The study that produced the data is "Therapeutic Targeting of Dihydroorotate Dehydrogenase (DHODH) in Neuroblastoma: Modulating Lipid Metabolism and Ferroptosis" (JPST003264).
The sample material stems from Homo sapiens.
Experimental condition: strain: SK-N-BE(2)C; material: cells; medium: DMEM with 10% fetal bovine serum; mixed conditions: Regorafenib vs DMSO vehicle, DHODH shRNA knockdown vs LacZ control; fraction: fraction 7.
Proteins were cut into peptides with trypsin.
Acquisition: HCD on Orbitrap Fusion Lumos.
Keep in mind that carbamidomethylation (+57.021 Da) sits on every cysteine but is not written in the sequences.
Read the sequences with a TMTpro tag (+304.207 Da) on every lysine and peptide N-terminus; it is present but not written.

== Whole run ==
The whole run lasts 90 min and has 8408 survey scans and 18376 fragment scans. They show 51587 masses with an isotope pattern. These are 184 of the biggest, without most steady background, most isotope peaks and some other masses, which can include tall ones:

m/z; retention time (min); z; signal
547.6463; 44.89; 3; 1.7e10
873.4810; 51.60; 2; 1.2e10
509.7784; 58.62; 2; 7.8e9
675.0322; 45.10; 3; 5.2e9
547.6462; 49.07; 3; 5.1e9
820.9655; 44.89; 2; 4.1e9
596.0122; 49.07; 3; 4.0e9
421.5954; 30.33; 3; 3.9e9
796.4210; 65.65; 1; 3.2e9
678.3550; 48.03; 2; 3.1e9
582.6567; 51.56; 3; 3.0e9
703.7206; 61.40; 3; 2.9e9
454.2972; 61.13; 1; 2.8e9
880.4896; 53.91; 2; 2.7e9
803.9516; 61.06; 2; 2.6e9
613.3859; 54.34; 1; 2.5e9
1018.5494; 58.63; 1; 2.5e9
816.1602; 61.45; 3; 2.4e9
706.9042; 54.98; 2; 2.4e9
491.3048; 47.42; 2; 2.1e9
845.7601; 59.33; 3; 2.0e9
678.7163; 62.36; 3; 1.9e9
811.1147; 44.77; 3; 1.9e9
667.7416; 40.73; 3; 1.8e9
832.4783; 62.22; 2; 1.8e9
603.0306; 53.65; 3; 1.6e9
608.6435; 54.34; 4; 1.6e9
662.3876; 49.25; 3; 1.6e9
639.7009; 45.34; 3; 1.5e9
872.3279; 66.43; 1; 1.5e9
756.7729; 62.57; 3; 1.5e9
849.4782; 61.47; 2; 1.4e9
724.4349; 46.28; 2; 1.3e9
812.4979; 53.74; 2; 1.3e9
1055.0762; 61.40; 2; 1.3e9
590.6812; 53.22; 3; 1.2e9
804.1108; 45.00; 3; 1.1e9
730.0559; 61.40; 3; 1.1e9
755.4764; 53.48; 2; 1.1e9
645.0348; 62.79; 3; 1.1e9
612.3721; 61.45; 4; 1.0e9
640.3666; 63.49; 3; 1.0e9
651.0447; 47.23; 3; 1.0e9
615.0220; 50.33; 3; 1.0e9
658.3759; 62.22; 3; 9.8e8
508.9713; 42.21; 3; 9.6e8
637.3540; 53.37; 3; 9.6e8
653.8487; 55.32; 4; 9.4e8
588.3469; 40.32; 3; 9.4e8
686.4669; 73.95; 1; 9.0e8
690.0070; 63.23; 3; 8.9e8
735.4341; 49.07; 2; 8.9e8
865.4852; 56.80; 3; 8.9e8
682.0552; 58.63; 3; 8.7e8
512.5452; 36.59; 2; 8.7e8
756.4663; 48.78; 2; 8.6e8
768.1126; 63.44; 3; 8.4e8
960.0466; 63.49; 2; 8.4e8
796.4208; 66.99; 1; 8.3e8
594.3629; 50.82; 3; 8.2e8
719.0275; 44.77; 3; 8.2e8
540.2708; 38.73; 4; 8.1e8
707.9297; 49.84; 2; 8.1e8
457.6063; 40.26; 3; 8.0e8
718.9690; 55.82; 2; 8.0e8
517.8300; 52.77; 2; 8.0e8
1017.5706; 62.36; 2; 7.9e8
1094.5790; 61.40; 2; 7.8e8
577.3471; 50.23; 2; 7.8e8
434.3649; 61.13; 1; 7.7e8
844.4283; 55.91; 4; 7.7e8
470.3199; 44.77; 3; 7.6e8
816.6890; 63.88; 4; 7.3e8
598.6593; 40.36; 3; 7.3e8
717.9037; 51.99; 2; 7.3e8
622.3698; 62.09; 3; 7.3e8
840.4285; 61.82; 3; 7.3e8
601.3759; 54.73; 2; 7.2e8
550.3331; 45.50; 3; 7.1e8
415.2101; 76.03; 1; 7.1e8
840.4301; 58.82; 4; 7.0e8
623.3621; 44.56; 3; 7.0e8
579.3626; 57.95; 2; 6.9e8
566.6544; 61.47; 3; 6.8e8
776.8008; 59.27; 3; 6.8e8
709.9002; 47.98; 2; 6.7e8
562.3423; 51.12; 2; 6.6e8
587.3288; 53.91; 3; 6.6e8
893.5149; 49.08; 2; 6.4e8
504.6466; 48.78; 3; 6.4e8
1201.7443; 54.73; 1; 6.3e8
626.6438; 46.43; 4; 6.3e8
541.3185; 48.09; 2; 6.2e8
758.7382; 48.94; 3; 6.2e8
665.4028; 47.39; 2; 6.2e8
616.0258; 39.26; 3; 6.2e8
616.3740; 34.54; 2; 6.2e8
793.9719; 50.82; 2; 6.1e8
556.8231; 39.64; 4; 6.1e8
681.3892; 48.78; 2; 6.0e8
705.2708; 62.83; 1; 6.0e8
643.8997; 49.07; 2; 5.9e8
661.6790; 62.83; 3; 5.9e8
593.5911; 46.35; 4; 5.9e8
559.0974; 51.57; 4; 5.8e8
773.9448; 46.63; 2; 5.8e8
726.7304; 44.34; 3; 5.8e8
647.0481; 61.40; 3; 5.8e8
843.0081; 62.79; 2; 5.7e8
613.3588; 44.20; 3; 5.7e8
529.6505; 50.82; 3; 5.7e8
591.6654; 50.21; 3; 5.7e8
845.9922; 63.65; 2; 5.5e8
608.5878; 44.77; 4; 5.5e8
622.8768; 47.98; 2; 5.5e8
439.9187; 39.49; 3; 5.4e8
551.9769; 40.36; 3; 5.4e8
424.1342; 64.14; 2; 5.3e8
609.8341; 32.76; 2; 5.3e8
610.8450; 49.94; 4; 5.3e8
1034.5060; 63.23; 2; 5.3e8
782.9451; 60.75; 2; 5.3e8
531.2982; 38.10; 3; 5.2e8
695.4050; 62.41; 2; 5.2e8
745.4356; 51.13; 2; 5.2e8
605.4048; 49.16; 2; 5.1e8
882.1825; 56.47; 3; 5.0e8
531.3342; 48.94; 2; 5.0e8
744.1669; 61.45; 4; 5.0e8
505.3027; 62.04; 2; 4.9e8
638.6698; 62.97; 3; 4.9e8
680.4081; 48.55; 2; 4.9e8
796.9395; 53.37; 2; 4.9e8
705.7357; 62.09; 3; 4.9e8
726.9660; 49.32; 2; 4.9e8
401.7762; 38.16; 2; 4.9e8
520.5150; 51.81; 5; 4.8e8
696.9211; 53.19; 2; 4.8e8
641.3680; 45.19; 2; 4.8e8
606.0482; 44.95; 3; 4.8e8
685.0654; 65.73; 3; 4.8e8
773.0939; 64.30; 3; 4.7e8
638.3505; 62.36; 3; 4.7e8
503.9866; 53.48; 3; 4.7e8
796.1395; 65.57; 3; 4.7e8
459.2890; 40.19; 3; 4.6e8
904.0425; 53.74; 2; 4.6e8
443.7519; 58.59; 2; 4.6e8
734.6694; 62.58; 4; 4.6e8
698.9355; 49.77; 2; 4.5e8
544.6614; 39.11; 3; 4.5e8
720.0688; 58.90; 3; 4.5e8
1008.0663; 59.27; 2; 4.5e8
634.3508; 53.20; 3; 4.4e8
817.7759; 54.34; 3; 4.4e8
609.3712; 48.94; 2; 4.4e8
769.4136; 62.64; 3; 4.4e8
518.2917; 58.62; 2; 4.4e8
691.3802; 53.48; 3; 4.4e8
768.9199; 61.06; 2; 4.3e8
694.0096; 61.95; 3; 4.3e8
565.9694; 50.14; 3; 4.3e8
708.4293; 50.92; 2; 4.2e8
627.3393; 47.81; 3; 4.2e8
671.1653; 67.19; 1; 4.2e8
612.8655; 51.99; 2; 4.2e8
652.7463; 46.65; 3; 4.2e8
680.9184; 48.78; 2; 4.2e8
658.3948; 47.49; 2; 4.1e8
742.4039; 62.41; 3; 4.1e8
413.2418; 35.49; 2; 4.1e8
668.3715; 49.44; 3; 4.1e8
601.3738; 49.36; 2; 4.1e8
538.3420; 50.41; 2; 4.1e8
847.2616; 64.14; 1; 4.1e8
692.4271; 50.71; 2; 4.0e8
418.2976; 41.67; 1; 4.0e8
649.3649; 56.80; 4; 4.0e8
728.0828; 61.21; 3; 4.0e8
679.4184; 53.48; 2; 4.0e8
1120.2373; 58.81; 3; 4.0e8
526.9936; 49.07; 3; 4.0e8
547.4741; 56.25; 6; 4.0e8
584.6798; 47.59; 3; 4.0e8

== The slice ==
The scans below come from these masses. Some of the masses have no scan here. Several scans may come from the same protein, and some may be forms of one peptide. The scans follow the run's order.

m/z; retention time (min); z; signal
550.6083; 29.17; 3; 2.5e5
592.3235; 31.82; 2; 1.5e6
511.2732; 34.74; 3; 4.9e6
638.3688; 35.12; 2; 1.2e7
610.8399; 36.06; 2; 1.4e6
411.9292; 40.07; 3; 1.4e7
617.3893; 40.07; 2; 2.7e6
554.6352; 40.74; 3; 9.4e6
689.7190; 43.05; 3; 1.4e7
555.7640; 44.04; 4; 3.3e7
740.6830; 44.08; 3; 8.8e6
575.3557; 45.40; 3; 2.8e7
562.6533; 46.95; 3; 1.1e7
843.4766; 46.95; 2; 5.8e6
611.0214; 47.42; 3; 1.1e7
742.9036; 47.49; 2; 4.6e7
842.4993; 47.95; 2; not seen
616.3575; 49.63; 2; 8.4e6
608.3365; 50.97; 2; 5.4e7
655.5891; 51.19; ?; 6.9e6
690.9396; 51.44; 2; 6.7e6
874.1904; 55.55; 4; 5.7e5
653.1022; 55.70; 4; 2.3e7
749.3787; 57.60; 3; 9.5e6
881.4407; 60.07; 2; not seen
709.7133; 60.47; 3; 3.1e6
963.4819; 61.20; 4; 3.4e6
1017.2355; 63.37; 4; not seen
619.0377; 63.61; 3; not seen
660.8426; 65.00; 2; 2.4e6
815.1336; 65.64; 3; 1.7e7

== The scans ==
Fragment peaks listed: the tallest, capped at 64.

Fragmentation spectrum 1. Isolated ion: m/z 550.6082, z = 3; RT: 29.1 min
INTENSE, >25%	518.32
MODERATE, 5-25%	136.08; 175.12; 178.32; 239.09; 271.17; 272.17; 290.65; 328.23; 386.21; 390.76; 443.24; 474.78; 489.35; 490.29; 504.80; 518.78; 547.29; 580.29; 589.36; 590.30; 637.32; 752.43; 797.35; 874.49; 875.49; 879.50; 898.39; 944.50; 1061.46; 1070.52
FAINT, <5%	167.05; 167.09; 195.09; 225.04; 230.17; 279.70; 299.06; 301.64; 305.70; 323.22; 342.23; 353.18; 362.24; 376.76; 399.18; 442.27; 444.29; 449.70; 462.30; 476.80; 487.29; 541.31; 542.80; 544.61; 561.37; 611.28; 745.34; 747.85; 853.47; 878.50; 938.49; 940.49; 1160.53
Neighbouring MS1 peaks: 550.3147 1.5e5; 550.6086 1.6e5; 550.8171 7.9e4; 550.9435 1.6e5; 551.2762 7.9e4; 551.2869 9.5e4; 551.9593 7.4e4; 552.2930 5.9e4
Shortlist:
1) GQVYTCGHGPGGR 99%
Protein: Inhibitor of Bruton tyrosine kinase (IBTK, Q9P2D0)
Annotated peaks: 589.36 (b3), 490.29 (b2), 443.24 (y5), 898.39 (y9), 136.08 (imm(Y)), 637.32 (y7), 797.35 (y8), 1061.46 (y10), 386.21 (y4), 752.43 (b4), 580.29 (y6), 175.12 (y1), 290.65 (y6++), 1070.52 (b7), 561.37 (a3), 399.18 (y8++), 544.61 (p-H2O+++), 853.47 (b5), 449.70 (y9++), 1160.53 (y11), 462.30 (a2), 167.09 (internal GH-CO), 362.24 (b1), 195.09 (internal GH)

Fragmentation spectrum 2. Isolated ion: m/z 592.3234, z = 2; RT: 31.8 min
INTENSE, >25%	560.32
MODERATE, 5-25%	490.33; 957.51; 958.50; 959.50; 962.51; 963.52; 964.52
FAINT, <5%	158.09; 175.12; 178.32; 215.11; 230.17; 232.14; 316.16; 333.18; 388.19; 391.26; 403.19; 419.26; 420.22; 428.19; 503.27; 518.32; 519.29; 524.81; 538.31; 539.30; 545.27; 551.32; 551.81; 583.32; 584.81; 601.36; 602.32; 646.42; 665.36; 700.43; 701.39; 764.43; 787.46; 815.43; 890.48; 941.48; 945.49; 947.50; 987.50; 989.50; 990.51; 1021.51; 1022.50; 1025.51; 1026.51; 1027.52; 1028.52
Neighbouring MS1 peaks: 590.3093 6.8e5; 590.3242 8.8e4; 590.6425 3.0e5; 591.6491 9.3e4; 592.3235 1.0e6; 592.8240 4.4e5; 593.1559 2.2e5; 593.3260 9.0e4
Shortlist:
1) NVM[Oxidation]VSTGR 90%
Protein: Tubulin gamma-2 chain (TUBG2, Q9NRH3) (or a close relative)
Annotated peaks: 560.32 (p-CH4SO++), 490.33 (a2), 419.26 (b1), 518.32 (b2), 316.16 (y3-NH3), 175.12 (y1), 601.36 (b3-CH4SO), 519.29 (y5), 602.32 (y6-CH4SO), 700.43 (b4-CH4SO), 391.26 (a1), 333.18 (y3), 665.36 (b3), 403.19 (y4-NH3), 701.39 (y7-CH4SO), 232.14 (y2), 215.11 (y2-NH3), 158.09 (y1-NH3), 764.43 (b4), 420.22 (y4), 583.32 (p-H2O++), 787.46 (b5-CH4SO)

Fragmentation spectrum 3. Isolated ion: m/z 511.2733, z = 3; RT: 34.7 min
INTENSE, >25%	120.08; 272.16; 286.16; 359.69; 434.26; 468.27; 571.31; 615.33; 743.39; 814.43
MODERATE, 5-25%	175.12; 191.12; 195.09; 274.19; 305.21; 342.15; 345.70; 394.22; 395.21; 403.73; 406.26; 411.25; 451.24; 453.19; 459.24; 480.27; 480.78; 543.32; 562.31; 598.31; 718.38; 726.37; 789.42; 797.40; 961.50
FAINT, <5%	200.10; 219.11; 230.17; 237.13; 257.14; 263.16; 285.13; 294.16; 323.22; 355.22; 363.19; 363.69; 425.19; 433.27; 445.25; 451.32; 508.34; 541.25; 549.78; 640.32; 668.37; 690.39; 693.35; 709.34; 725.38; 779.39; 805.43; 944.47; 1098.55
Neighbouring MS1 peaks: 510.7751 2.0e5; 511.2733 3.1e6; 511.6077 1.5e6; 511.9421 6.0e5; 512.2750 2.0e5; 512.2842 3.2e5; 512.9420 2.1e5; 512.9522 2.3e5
Shortlist:
1) EHFAQFGHVR 99%
Protein: SRA stem-loop-interacting RNA-binding protein, mitochondrial (SLIRP, Q9GZT3)
Annotated peaks: 571.31 (b2), 434.26 (b1), 120.08 (imm(F)), 286.16 (b2++), 814.43 (y7), 615.33 (y5), 743.39 (y6), 468.27 (y4), 359.69 (b3++), 175.12 (y1), 543.32 (a2), 961.50 (y8), 395.21 (b4++), 726.37 (y6-NH3), 797.40 (y7-NH3), 406.26 (a1), 459.24 (b5++), 274.19 (y2), 342.15 (internal FGH), 411.25 (y3), 789.42 (b4), 718.38 (b3), 305.21 (intact tag), 195.09 (internal GH), 598.31 (y5-NH3), 394.22 (y3-NH3), 451.24 (y4-NH3), 191.12 (internal FA-CO), 363.69 (y6-NH3++), 1098.55 (y9), 549.78 (y9++), 690.39 (a3), 285.13 (internal HF), 944.47 (y8-NH3), 294.16 (internal GHV), 237.13 (internal HV), 257.14 (internal HF-CO), 219.11 (internal FA), 200.10 (internal AQ)

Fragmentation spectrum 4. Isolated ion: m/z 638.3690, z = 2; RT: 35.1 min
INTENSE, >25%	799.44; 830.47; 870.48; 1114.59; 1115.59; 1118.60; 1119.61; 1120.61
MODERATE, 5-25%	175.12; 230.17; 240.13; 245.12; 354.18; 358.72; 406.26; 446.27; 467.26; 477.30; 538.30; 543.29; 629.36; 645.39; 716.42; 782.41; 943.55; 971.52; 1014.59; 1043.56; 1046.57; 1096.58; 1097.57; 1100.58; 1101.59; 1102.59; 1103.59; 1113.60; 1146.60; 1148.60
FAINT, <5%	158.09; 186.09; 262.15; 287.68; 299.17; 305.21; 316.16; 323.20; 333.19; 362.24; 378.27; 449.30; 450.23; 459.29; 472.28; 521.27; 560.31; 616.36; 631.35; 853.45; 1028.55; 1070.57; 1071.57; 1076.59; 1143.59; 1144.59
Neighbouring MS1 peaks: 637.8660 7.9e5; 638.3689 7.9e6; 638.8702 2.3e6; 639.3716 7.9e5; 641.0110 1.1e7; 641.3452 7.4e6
Shortlist:
1) TAPAANLASR 99%
Protein: Serine/arginine repetitive matrix protein 2 (SRRM2, Q9UQ35)
Annotated peaks: 799.44 (y8), 830.47 (b6), 870.48 (y9), 477.30 (b2), 406.26 (b1), 175.12 (y1), 645.39 (b4), 716.42 (b5), 629.36 (p-H2O++), 354.18 (internal PAAN), 782.41 (y8-NH3), 543.29 (y5-NH3), 467.26 (internal PAANL), 943.55 (b7), 538.30 (internal PAANLA), 245.12 (y2-NH3), 446.27 (y4), 1014.59 (b8), 240.13 (internal APA), 333.19 (y3), 316.16 (y3-NH3), 631.35 (y6), 560.31 (y5), 305.21 (intact tag), 158.09 (y1-NH3), 378.27 (a1), 449.30 (a2), 853.45 (y9-NH3), 262.15 (y2), 299.17 (internal ANL), 459.29 (b2-H2O)

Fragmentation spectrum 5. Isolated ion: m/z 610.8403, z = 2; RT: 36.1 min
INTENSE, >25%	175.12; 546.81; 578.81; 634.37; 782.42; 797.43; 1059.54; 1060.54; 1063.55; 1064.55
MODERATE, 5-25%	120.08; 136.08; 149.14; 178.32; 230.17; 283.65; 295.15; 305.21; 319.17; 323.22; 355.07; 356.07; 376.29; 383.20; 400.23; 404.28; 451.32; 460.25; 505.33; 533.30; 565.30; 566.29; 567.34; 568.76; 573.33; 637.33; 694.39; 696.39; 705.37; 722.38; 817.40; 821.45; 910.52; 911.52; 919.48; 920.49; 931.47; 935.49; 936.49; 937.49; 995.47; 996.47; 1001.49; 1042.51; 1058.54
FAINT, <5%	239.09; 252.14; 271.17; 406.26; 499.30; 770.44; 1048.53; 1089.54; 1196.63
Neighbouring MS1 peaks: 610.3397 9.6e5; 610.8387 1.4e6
Shortlist:
1) VACSVPGAR 90%
Protein: RNA-binding protein 20 (RBM20, Q5T481)
Annotated peaks: 175.12 (y1), 383.20 (y4-NH3), 404.28 (b1), 400.23 (y4), 722.38 (b4), 817.40 (y8), 821.45 (b5), 305.21 (intact tag), 694.39 (a4), 376.29 (a1), 499.30 (y5)

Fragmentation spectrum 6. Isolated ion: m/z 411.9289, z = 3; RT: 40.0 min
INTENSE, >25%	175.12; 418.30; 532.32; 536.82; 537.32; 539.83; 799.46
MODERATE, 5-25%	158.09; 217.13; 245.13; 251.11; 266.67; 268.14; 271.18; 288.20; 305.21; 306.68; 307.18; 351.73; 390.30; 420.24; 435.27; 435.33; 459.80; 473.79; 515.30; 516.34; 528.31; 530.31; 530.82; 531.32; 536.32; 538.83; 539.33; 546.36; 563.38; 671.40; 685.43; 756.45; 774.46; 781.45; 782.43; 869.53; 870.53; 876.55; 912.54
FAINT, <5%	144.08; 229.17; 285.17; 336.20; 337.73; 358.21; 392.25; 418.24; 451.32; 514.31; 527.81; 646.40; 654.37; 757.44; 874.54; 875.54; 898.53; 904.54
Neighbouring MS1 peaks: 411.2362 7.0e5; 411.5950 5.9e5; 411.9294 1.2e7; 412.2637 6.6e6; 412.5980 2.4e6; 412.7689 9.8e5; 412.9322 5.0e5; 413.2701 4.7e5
Shortlist:
1) LQRPFLR 99%
Protein: MARVEL domain-containing protein 1 (MARVELD1, Q9BSK0)
Annotated peaks: 532.32 (y4), 175.12 (y1), 799.46 (y6-NH3), 418.30 (b1), 671.40 (y5-NH3), 305.21 (intact tag), 515.30 (y4-NH3), 435.27 (y3), 351.73 (b3++), 473.79 (b5++), 245.13 (internal PF), 390.30 (a1), 158.09 (y1-NH3), 217.13 (internal PF-CO), 288.20 (y2), 266.67 (y4++), 271.18 (y2-NH3), 546.36 (b2), 685.43 (b3-NH3), 358.21 (internal PFL), 336.20 (y5-NH3++), 418.24 (y3-NH3), 514.31 (y4-H2O), 285.17 (internal QR)

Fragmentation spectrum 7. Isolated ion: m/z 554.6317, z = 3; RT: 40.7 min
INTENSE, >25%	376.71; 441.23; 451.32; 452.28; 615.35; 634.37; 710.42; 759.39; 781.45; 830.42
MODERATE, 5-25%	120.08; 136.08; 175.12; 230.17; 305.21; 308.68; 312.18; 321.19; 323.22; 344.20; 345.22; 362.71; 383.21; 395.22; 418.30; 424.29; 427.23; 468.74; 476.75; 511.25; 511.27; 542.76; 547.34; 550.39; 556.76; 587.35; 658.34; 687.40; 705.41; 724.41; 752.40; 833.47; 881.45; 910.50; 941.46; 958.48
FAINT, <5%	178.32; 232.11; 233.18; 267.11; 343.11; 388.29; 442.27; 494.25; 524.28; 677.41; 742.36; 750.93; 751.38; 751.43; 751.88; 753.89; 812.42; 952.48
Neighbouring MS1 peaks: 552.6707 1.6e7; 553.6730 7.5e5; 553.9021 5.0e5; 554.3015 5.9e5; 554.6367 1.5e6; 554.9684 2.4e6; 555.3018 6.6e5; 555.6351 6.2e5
Shortlist:
1) FYHEACVK 90%
Protein: Histone-lysine N-methyltransferase NSD2 (NSD2, O96028)
Annotated peaks: 615.35 (b2), 451.32 (y1), 441.23 (b4++), 376.71 (b3++), 452.28 (b1), 781.45 (y4), 710.42 (y3), 550.39 (y2), 476.75 (b5++), 587.35 (a2), 305.21 (intact tag), 752.40 (b3), 910.50 (y5), 136.08 (imm(Y)), 724.41 (a3), 120.08 (imm(F)), 556.76 (b6++), 881.45 (b4), 424.29 (a1), 267.11 (internal HE), 524.28 (y6++), 952.48 (b5)

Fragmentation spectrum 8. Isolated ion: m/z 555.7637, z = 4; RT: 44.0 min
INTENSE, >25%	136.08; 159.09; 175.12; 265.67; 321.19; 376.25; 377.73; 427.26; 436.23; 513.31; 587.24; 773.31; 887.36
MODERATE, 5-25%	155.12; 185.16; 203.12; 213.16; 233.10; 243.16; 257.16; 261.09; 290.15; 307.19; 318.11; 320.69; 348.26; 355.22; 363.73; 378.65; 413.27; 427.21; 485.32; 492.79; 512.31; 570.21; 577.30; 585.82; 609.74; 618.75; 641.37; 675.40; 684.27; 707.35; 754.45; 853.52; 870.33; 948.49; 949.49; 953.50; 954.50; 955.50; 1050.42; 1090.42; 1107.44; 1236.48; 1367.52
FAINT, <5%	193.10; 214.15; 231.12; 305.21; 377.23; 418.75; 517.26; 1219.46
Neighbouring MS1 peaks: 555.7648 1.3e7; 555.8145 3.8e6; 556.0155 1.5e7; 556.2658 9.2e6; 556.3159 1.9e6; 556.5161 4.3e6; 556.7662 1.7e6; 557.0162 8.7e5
Shortlist:
1) AHQLVMEGYNWCHDR 99%
Protein: Serine/threonine-protein phosphatase 2A catalytic subunit alpha isoform (PPP2CA, P67775) (or a close relative)
Annotated peaks: 321.19 (b3++), 513.31 (b2), 377.73 (b4++), 587.24 (y4), 376.25 (b1), 427.26 (b5++), 773.31 (y5), 136.08 (imm(Y)), 887.36 (y6), 159.09 (imm(W)), 175.12 (y1), 427.21 (y3), 1107.44 (y8), 1236.48 (y9), 585.82 (b8++), 485.32 (a2), 257.16 (b2++), 1367.52 (y10), 290.15 (y2), 318.11 (internal MEG), 203.12 (internal VM-CO), 641.37 (b3), 853.52 (b5), 754.45 (b4), 261.09 (internal ME), 684.27 (y10++), 185.16 (internal LV-CO), 378.65 (y5-NH3++), 492.79 (b6++), 1090.42 (y8-NH3), 1050.42 (y7), 870.33 (y6-NH3), 609.74 (y9-H2O++), 577.30 (b8-NH3++), 233.10 (internal ME-CO), 570.21 (y4-NH3), 348.26 (a1), 618.75 (y9++), 213.16 (internal LV), 418.75 (b5-NH3++), 1219.46 (y9-NH3), 231.12 (internal VM), 305.21 (intact tag)

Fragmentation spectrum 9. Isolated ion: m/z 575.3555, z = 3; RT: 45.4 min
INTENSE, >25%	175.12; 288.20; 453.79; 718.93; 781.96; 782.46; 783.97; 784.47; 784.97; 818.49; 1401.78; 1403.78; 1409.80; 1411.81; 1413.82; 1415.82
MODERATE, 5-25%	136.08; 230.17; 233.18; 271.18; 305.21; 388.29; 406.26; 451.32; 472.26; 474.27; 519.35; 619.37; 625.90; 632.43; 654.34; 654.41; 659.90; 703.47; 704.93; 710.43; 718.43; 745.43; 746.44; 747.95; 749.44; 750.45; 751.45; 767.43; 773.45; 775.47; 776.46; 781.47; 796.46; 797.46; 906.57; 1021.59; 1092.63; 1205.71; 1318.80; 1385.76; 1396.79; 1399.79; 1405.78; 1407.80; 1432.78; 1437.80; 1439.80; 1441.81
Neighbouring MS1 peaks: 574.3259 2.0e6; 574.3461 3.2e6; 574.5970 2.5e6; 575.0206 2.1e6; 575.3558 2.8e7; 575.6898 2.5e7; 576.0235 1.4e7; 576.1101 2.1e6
Shortlist:
1) TLLADKGEIR 99%
Protein: Metastasis-associated protein MTA1 (MTA1, Q13330) (or a close relative)
Annotated peaks: 288.20 (y2), 453.79 (y5++), 718.93 (b8++), 818.49 (b5), 175.12 (y1), 519.35 (b2), 632.43 (b3), 406.26 (b1), 1092.63 (y7), 305.21 (intact tag), 906.57 (y5), 1205.71 (y8), 625.90 (b6++), 654.41 (b7++), 619.37 (internal ADK), 659.90 (y9++), 703.47 (b4), 1318.80 (y9), 271.18 (y2-NH3), 474.27 (y4), 1021.59 (y6)

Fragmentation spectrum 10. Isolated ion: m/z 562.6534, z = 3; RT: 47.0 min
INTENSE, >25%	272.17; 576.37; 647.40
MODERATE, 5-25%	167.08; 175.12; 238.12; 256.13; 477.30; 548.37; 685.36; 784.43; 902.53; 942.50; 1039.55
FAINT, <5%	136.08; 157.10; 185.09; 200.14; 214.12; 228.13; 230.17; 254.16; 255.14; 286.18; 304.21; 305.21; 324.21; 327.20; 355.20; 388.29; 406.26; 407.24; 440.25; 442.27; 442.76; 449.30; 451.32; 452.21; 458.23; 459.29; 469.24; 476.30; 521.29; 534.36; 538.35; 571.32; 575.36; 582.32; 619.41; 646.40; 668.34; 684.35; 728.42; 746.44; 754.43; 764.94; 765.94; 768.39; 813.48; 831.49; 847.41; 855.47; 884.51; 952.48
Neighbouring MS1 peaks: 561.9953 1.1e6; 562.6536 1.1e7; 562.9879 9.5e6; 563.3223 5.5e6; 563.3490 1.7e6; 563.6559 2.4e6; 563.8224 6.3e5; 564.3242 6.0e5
Shortlist:
1) TAVAPSAVNLADPR 99%
Protein: Serine/arginine repetitive matrix protein 2 (SRRM2, Q9UQ35)
Annotated peaks: 272.17 (y2), 647.40 (b4), 576.37 (b3), 477.30 (b2), 685.36 (y6), 238.12 (internal APS-H2O), 175.12 (y1), 167.08 (internal PS-H2O), 902.53 (b7), 942.50 (y9), 784.43 (y7), 1039.55 (y10), 548.37 (a3), 256.13 (internal APS), 406.26 (b1), 255.14 (y2-NH3), 813.48 (b6-H2O), 185.09 (internal PS), 855.47 (y8), 831.49 (b6), 305.21 (intact tag), 327.20 (internal VNL), 571.32 (y5), 157.10 (internal PS-CO), 458.23 (y4), 355.20 (internal VAPS), 200.14 (internal NL-CO), 254.16 (y2-H2O), 619.41 (a4), 469.24 (internal PSAVN), 228.13 (internal NL), 884.51 (b7-H2O), 214.12 (internal VN), 449.30 (a2), 582.32 (internal PSAVNL), 459.29 (b2-H2O), 668.34 (y6-NH3)

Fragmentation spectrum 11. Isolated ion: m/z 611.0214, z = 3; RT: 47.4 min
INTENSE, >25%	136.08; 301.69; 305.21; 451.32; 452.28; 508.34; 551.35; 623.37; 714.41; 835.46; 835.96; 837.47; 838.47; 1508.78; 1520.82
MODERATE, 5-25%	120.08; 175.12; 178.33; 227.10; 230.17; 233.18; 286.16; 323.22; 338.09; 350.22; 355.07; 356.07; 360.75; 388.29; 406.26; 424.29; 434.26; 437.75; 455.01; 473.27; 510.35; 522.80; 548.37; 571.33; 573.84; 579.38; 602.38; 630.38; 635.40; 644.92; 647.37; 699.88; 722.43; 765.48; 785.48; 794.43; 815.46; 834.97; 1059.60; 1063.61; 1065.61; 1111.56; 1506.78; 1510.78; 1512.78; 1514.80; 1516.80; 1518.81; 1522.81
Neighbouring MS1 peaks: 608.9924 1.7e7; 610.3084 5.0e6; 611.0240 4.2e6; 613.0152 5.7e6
Shortlist:
1) EVNFTSELRK 90%
Protein: Targeting protein for Xklp2 (TPX2, Q9ULW0)
Annotated peaks: 451.32 (y1), 305.21 (intact tag), 434.26 (b1), 120.08 (imm(F)), 647.37 (b3), 360.75 (y3++), 1111.56 (b7), 794.43 (b4), 406.26 (a1)

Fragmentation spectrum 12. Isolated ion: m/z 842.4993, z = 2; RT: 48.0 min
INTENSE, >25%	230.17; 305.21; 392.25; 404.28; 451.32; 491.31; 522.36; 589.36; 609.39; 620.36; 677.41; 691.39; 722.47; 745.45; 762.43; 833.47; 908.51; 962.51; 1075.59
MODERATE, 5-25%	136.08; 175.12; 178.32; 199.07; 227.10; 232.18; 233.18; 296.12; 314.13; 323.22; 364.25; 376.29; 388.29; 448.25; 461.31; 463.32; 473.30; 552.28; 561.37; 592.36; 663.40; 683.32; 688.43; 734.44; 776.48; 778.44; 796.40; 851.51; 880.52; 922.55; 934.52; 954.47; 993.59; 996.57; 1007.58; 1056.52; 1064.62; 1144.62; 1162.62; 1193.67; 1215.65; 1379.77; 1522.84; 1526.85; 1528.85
Shortlist:
1) VGQVGYVPEK 99%
Protein: F-BAR and double SH3 domains protein 2 (FCHSD2, O94868)
Annotated peaks: 451.32 (y1), 677.41 (y3), 305.21 (intact tag), 908.51 (b6), 589.36 (b3), 404.28 (b1), 745.45 (b5), 1007.58 (b7), 880.52 (a6), 688.43 (b4), 376.29 (a1), 561.37 (a3), 461.31 (b2), 996.57 (y6), 776.48 (y4), 136.08 (imm(Y))

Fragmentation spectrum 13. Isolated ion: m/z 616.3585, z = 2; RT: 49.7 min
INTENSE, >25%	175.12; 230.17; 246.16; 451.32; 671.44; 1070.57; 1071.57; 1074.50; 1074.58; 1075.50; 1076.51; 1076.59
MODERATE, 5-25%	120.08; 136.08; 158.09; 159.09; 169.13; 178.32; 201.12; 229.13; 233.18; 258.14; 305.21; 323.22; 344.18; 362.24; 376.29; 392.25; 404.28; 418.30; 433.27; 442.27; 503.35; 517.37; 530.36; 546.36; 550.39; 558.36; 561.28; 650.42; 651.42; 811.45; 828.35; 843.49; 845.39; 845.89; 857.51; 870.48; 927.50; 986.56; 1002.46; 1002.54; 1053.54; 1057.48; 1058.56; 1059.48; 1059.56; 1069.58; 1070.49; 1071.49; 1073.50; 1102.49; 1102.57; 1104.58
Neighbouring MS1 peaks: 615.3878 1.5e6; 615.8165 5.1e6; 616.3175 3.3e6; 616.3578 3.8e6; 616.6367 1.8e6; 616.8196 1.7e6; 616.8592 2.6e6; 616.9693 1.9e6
Shortlist:
1) GPVLWEAR 99%
Protein: Nurim (NRM, Q8IXM6)
Annotated peaks: 175.12 (y1), 246.16 (y2), 671.44 (b4), 558.36 (b3), 305.21 (intact tag), 159.09 (imm(W)), 870.48 (y7), 986.56 (b6), 158.09 (y1-NH3), 362.24 (b1), 857.51 (b5), 530.36 (a3), 229.13 (y2-NH3), 561.28 (y4)

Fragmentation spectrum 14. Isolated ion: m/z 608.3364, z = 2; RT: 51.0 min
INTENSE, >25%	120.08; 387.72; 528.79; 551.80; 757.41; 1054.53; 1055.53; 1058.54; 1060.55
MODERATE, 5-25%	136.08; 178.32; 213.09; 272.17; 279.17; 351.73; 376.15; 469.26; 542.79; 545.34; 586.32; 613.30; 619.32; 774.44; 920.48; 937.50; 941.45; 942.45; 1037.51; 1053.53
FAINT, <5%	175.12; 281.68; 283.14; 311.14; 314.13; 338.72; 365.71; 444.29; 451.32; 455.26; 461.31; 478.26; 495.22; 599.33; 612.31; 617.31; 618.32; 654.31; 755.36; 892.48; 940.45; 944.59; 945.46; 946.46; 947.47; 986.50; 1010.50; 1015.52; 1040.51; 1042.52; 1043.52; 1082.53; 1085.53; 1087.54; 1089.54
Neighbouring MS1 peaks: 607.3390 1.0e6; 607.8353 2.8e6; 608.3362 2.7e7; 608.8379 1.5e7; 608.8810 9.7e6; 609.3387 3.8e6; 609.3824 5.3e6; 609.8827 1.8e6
Shortlist:
1) RTPDYFL 99%
Protein: Serine/threonine-protein phosphatase 2A catalytic subunit alpha isoform (PPP2CA, P67775) (or a close relative)
Annotated peaks: 387.72 (b4++), 757.41 (b4-NH3), 120.08 (imm(F)), 920.48 (b5-NH3), 136.08 (imm(Y)), 545.34 (b2-NH3), 542.79 (b6++), 469.26 (b5++), 774.44 (b4), 279.17 (y2), 937.50 (b5), 376.15 (internal PDY), 654.31 (y5), 314.13 (internal TPD), 461.31 (b1), 599.33 (p-H2O++), 755.36 (y6)

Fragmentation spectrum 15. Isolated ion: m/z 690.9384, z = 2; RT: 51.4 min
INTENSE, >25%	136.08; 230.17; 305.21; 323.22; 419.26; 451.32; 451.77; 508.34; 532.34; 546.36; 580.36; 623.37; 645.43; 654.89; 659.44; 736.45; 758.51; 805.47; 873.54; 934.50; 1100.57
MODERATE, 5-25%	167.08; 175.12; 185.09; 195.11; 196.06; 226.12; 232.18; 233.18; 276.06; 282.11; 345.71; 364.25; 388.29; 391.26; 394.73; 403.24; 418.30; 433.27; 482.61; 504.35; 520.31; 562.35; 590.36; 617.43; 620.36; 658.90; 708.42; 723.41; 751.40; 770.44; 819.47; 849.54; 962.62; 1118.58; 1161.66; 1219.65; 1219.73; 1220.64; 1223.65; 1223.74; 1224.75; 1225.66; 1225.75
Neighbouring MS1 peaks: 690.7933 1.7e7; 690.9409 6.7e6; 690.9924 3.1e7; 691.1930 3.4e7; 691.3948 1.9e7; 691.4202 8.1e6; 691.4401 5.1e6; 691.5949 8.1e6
Shortlist:
1) NLLLN[Deamidated]GK 50%
2) NIIIN[Deamidated]GK 50%
Protein: Metastasis-associated protein MTA1 (MTA1, Q13330) (or a close relative)
Annotated peaks for the leading candidate: 508.34 (y2), 645.43 (b3), 623.37 (y3), 451.32 (y1), 873.54 (b5), 532.34 (b2), 419.26 (b1), 758.51 (b4), 736.45 (y4), 305.21 (intact tag), 504.35 (a2), 849.54 (y5), 617.43 (a3), 962.62 (y6), 391.26 (a1)

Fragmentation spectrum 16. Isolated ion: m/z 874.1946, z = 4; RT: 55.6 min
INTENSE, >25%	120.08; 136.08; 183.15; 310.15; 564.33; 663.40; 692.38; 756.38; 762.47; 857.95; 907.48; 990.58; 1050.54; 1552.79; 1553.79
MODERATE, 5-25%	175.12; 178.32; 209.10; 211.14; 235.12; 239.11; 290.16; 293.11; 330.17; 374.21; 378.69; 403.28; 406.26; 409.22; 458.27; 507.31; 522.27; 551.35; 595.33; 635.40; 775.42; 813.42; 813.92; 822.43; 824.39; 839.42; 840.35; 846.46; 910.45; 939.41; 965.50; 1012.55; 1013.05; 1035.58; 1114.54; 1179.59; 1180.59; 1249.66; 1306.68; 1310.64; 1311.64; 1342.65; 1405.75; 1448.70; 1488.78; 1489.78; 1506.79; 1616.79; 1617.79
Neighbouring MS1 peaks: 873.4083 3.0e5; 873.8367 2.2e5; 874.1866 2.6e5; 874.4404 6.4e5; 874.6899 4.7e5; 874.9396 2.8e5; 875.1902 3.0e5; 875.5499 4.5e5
Shortlist:
1) TTGVVLDSGDGVTHAVPIYEGFAM[Oxidation]PHSIM[Oxidation]R 90%
Protein: Alpha-centractin (ACTR1A, P61163) (or a close relative)
Annotated peaks: 663.40 (b4), 692.38 (y6-CH4SO), 762.47 (b5), 907.48 (b16++), 564.33 (b3), 857.95 (b15++), 120.08 (imm(F)), 756.38 (y6), 990.58 (b7), 136.08 (imm(Y)), 183.15 (internal PI-CO), 310.15 (internal THA), 458.27 (y4-CH4SO), 822.43 (b14++), 175.12 (y1), 635.40 (a4), 1617.79 (y14-CH4SO M+1), 1249.66 (b10), 1013.05 (b18++ M+1), 211.14 (internal PI), 209.10 (internal HA), 910.45 (y8-CH4SO), 522.27 (y4), 813.92 (b14-H2O++ M+1), 1616.79 (y14-CH4SO), 1506.79 (b13), 839.42 (y7-CH4SO), 813.42 (b14-H2O++), 1114.54 (y20-NH3++), 235.12 (internal PH), 1405.75 (b12), 406.26 (b1), 239.11 (internal TH), 595.33 (y5-CH4SO), 1012.55 (b18++), 1306.68 (b11), 1489.78 (b13-H2O M+1), 293.11 (internal YE), 1488.78 (b13-H2O), 409.22 (internal VTHA), 378.69 (y6++), 507.31 (b2), 330.17 (y5++), 374.21 (internal PIY)

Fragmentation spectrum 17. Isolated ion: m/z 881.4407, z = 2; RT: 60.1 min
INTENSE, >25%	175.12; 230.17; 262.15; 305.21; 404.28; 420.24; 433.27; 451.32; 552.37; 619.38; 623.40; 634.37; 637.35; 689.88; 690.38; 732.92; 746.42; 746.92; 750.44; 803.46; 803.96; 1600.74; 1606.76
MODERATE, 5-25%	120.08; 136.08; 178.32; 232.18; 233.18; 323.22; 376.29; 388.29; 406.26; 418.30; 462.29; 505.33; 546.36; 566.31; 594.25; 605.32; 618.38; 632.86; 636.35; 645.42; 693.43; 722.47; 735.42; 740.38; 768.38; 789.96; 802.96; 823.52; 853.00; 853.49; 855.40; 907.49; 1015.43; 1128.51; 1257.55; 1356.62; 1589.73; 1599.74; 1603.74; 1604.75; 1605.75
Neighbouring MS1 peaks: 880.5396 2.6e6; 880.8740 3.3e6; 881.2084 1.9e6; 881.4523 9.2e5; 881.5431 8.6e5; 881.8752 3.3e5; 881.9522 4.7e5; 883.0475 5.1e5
Shortlist:
1) TVEICPFSFDSR 99%
Protein: Targeting protein for Xklp2 (TPX2, Q9ULW0)
Annotated peaks: 262.15 (y2), 305.21 (intact tag), 634.37 (b3), 175.12 (y1), 1128.51 (y9), 406.26 (b1), 120.08 (imm(F)), 907.49 (b5), 1356.62 (y11), 1015.43 (y8), 505.33 (b2), 855.40 (y7), 594.25 (y5-NH3), 1257.55 (y10)

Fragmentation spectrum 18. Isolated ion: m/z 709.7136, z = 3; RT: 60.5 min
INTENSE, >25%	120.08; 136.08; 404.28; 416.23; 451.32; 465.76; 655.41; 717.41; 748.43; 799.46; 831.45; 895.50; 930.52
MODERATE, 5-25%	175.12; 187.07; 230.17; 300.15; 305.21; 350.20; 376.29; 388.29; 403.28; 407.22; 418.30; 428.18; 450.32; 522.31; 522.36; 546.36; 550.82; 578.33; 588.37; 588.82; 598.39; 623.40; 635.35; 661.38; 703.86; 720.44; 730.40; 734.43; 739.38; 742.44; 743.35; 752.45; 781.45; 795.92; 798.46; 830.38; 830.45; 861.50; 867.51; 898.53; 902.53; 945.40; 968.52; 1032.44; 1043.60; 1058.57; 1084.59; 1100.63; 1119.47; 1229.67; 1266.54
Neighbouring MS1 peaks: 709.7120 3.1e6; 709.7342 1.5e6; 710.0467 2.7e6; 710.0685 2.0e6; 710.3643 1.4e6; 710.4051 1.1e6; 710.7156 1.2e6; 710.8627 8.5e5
Shortlist:
1) LCGLFYTSEETAK 99%
Protein: RNA-binding protein 20 (RBM20, Q5T481)
Annotated peaks: 451.32 (y1), 748.43 (b4), 895.50 (b5), 120.08 (imm(F)), 136.08 (imm(Y)), 522.36 (y2), 635.35 (b3), 623.40 (y3), 418.30 (b1), 1058.57 (b6), 305.21 (intact tag), 720.44 (a4), 752.45 (y4), 578.33 (b2), 867.51 (a5), 968.52 (y6), 734.43 (y4-H2O)
Further peaks fit a co-eluting peptide: VPSENVLGEVGSGFK, charge 3, m/z 709.74; its peaks: 588.37 (b3), 598.39 (y2), 655.41 (y3), 717.41 (b4), 742.44 (y4), 799.46 (y5), 831.45 (b5), 898.53 (y6), 930.52 (b6), 1043.60 (b7), 1084.59 (y8), 1100.63 (b8), 1229.67 (b9)

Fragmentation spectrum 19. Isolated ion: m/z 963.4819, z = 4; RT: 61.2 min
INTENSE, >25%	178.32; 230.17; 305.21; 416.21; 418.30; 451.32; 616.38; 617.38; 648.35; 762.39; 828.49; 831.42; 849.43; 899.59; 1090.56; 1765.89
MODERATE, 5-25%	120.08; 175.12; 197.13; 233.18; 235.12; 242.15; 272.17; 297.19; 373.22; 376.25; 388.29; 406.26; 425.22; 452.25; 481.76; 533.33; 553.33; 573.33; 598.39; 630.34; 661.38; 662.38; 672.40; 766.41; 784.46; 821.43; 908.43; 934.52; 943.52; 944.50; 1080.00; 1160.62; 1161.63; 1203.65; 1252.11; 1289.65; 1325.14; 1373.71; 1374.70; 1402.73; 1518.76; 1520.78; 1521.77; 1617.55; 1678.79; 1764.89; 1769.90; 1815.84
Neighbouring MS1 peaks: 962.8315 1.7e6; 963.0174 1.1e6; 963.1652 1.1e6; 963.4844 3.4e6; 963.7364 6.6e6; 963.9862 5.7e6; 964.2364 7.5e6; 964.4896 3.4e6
Shortlist:
1) LDDNSIQLFGPGIQPHHCDLTNMDGVVTVTPR 99%
Protein: Afadin (AFDN, P55196)
Annotated peaks: 849.43 (b5), 831.42 (b5-H2O), 828.49 (y8), 418.30 (b1), 648.35 (b3), 762.39 (b4), 1090.56 (b7), 305.21 (intact tag), 175.12 (y1), 943.52 (y9), 944.50 (b6-H2O), 533.33 (b2), 672.40 (y6), 235.12 (internal PH), 120.08 (imm(F)), 1402.73 (y13), 242.15 (internal IQ), 573.33 (y5), 1289.65 (y12), 272.17 (y2), 1080.00 (y19-H2O++), 821.43 (a5), 1203.65 (b8), 630.34 (b3-H2O), 373.22 (y3)

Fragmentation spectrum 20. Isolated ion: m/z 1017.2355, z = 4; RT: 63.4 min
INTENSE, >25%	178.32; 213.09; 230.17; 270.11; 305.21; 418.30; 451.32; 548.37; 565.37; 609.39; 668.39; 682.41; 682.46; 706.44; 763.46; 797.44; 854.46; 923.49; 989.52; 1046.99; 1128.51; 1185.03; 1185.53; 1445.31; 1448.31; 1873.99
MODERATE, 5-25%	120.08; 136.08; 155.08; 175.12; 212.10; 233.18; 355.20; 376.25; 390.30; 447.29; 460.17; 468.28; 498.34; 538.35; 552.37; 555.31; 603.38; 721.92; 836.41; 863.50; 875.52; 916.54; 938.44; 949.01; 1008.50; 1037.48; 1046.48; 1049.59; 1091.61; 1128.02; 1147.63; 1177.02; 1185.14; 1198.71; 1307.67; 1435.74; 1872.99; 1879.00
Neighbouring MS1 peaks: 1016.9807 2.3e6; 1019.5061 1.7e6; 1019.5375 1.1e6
Shortlist: unassigned

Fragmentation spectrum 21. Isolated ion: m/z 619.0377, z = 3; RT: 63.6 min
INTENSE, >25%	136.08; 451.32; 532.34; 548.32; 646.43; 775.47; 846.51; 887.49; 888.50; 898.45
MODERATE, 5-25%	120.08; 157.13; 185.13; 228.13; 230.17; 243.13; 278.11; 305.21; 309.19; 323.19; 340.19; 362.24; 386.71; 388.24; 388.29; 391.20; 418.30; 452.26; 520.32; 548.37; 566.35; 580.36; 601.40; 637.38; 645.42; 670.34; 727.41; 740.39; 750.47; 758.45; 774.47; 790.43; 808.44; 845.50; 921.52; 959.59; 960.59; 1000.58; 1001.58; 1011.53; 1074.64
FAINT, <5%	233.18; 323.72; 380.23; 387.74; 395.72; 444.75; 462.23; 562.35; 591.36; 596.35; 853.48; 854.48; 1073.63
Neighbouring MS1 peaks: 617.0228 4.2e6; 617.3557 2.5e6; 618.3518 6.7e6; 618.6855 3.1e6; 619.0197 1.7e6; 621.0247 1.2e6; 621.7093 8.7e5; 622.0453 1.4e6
Shortlist:
1) DISSTLIALADK 98%
Protein: Metastasis-associated protein MTA1 (MTA1, Q13330)
Annotated peaks: 451.32 (y1), 305.21 (intact tag), 921.52 (b6), 637.38 (y3), 790.43 (b5-H2O), 566.35 (y2), 808.44 (b5), 750.47 (y4)
Further peaks fit a co-eluting peptide: GWPLELICEK, charge 3, m/z 618.35; its peaks: 548.32 (b2), 580.36 (y2), 740.39 (y3), 758.45 (b4), 853.48 (y4), 887.49 (b5), 1000.58 (b6)

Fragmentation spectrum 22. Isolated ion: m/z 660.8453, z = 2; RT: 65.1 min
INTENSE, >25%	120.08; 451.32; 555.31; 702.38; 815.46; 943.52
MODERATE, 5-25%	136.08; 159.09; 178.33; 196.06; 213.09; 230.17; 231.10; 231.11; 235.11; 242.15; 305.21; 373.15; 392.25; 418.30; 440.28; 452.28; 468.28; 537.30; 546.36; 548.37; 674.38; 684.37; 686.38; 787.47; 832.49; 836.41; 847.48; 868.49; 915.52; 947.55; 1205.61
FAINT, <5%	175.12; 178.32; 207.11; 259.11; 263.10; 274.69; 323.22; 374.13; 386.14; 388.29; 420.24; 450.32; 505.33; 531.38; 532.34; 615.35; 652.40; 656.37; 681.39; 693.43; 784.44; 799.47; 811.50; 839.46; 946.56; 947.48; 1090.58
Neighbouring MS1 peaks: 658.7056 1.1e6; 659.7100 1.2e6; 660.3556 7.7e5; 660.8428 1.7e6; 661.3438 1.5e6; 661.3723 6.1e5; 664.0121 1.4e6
Shortlist:
1) YSFLQFDP 90%
Protein: Serine/threonine-protein phosphatase 2A catalytic subunit alpha isoform (PPP2CA, P67775) (or a close relative)
Annotated peaks: 702.38 (b3), 120.08 (imm(F)), 815.46 (b4), 555.31 (b2), 943.52 (b5), 674.38 (a3), 684.37 (b3-H2O), 468.28 (b1), 231.10 (y2), 136.08 (imm(Y)), 305.21 (intact tag), 787.47 (a4), 537.30 (b2-H2O), 213.09 (y2-H2O), 235.11 (internal SF), 1205.61 (b7), 242.15 (internal LQ), 440.28 (a1), 915.52 (a5), 263.10 (internal FD), 207.11 (internal SF-CO), 1090.58 (b6)

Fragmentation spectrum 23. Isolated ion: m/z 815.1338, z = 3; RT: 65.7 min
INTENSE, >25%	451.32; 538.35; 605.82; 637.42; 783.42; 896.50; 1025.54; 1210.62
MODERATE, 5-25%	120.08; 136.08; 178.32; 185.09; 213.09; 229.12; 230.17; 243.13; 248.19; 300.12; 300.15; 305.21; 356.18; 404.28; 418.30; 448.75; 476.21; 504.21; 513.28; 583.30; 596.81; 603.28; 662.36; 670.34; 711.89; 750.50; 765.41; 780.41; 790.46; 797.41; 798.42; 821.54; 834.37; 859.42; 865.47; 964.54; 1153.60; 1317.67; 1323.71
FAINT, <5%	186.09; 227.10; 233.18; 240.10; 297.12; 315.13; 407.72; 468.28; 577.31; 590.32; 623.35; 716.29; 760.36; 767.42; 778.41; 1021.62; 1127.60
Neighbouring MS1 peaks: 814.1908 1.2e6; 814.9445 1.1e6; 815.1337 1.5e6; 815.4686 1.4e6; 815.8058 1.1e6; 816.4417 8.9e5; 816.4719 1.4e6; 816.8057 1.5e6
Shortlist:
1) YDSLLEQGLVEAALVSK 99%
Protein: Histone-lysine N-methyltransferase NSD2 (NSD2, O96028)
Annotated peaks: 538.35 (y2), 451.32 (y1), 896.50 (b5), 783.42 (b4), 1025.54 (b6), 637.42 (y3), 1210.62 (b8), 750.50 (y4), 1153.60 (b7), 1323.71 (b9), 136.08 (imm(Y)), 821.54 (y5), 229.12 (internal VE), 305.21 (intact tag), 670.34 (b3), 243.13 (internal LE), 300.15 (internal VEA), 583.30 (b2), 765.41 (b4-H2O), 1021.62 (y7), 186.09 (internal QG), 315.13 (internal EQG), 468.28 (b1), 297.12 (internal EQG-H2O)

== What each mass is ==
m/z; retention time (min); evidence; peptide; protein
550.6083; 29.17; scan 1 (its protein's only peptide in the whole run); GQVYTCGHGPGGR; IBTK (rests on one peptide)
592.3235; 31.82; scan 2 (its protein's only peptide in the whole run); NVM[Oxidation]VSTGR; TUBG2 (or a close relative) (rests on one peptide)
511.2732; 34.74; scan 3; EHFAQFGHVR; SLIRP
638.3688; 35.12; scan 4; TAPAANLASR; SRRM2
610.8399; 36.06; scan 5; VACSVPGAR; RBM20
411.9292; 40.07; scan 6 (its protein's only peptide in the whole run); LQRPFLR; MARVELD1 (rests on one peptide)
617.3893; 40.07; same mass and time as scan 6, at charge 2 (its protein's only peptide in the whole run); LQRPFLR; MARVELD1 (rests on one peptide)
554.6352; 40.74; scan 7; FYHEACVK; NSD2
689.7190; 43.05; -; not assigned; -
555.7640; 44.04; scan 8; AHQLVMEGYNWCHDR; PPP2CA (or a close relative)
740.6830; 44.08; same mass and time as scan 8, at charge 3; AHQLVMEGYNWCHDR; PPP2CA (or a close relative)
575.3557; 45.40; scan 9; TLLADKGEIR; MTA1 (or a close relative)
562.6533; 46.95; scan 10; TAVAPSAVNLADPR; SRRM2
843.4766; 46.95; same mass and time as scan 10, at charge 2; TAVAPSAVNLADPR; SRRM2
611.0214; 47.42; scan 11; EVNFTSELRK; TPX2
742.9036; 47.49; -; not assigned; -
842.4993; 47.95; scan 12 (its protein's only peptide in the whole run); VGQVGYVPEK; FCHSD2 (rests on one peptide)
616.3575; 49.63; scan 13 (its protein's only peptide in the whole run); GPVLWEAR; NRM (rests on one peptide)
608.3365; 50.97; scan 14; RTPDYFL; PPP2CA (or a close relative)
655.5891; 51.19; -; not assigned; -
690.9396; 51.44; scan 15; NLLLN[Deamidated]GK (I or L uncertain); MTA1 (or a close relative)
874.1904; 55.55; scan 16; TTGVVLDSGDGVTHAVPIYEGFAM[Oxidation]PHSIM[Oxidation]R; ACTR1A (or a close relative)
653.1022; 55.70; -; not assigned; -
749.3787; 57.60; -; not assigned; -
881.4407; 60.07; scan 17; TVEICPFSFDSR; TPX2
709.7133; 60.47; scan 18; LCGLFYTSEETAK; RBM20
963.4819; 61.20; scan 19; LDDNSIQLFGPGIQPHHCDLTNMDGVVTVTPR; AFDN
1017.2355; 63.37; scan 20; not assigned; -
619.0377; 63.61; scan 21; DISSTLIALADK; MTA1
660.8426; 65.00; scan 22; YSFLQFDP; PPP2CA (or a close relative)
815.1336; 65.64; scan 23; YDSLLEQGLVEAALVSK; NSD2

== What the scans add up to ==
- Scans 4 and 10: 2 peptides of Serine/arginine repetitive matrix protein 2 (SRRM2, Q9UQ35). These scans cover residues 2222-2231 and 2275-2288 of its 2752 residues.
- Scans 5 and 18: 2 peptides of RNA-binding protein 20 (RBM20, Q5T481). These scans cover residues 22-30 and 1165-1177 of its 1227 residues.
- Scans 7 and 23: 2 peptides of Histone-lysine N-methyltransferase NSD2 (NSD2, O96028). These scans cover residues 175-191 and 738-745 of its 1365 residues.
- Scans 8, 14 and 22: 3 peptides of Serine/threonine-protein phosphatase 2A catalytic subunit alpha isoform (PPP2CA, P67775). These scans cover residues 240-254, 284-291 and 303-309 of its 309 residues. Each could also come from a close relative.
- Scans 9, 15 and 21: 3 peptides of Metastasis-associated protein MTA1 (MTA1, Q13330). These scans cover residues 50-61, 159-168 and 620-626 of its 715 residues. 2 of the peptides could also come from a close relative.
- Scans 11 and 17: 2 peptides of Targeting protein for Xklp2 (TPX2, Q9ULW0). These scans cover residues 280-289 and 532-543 of its 747 residues.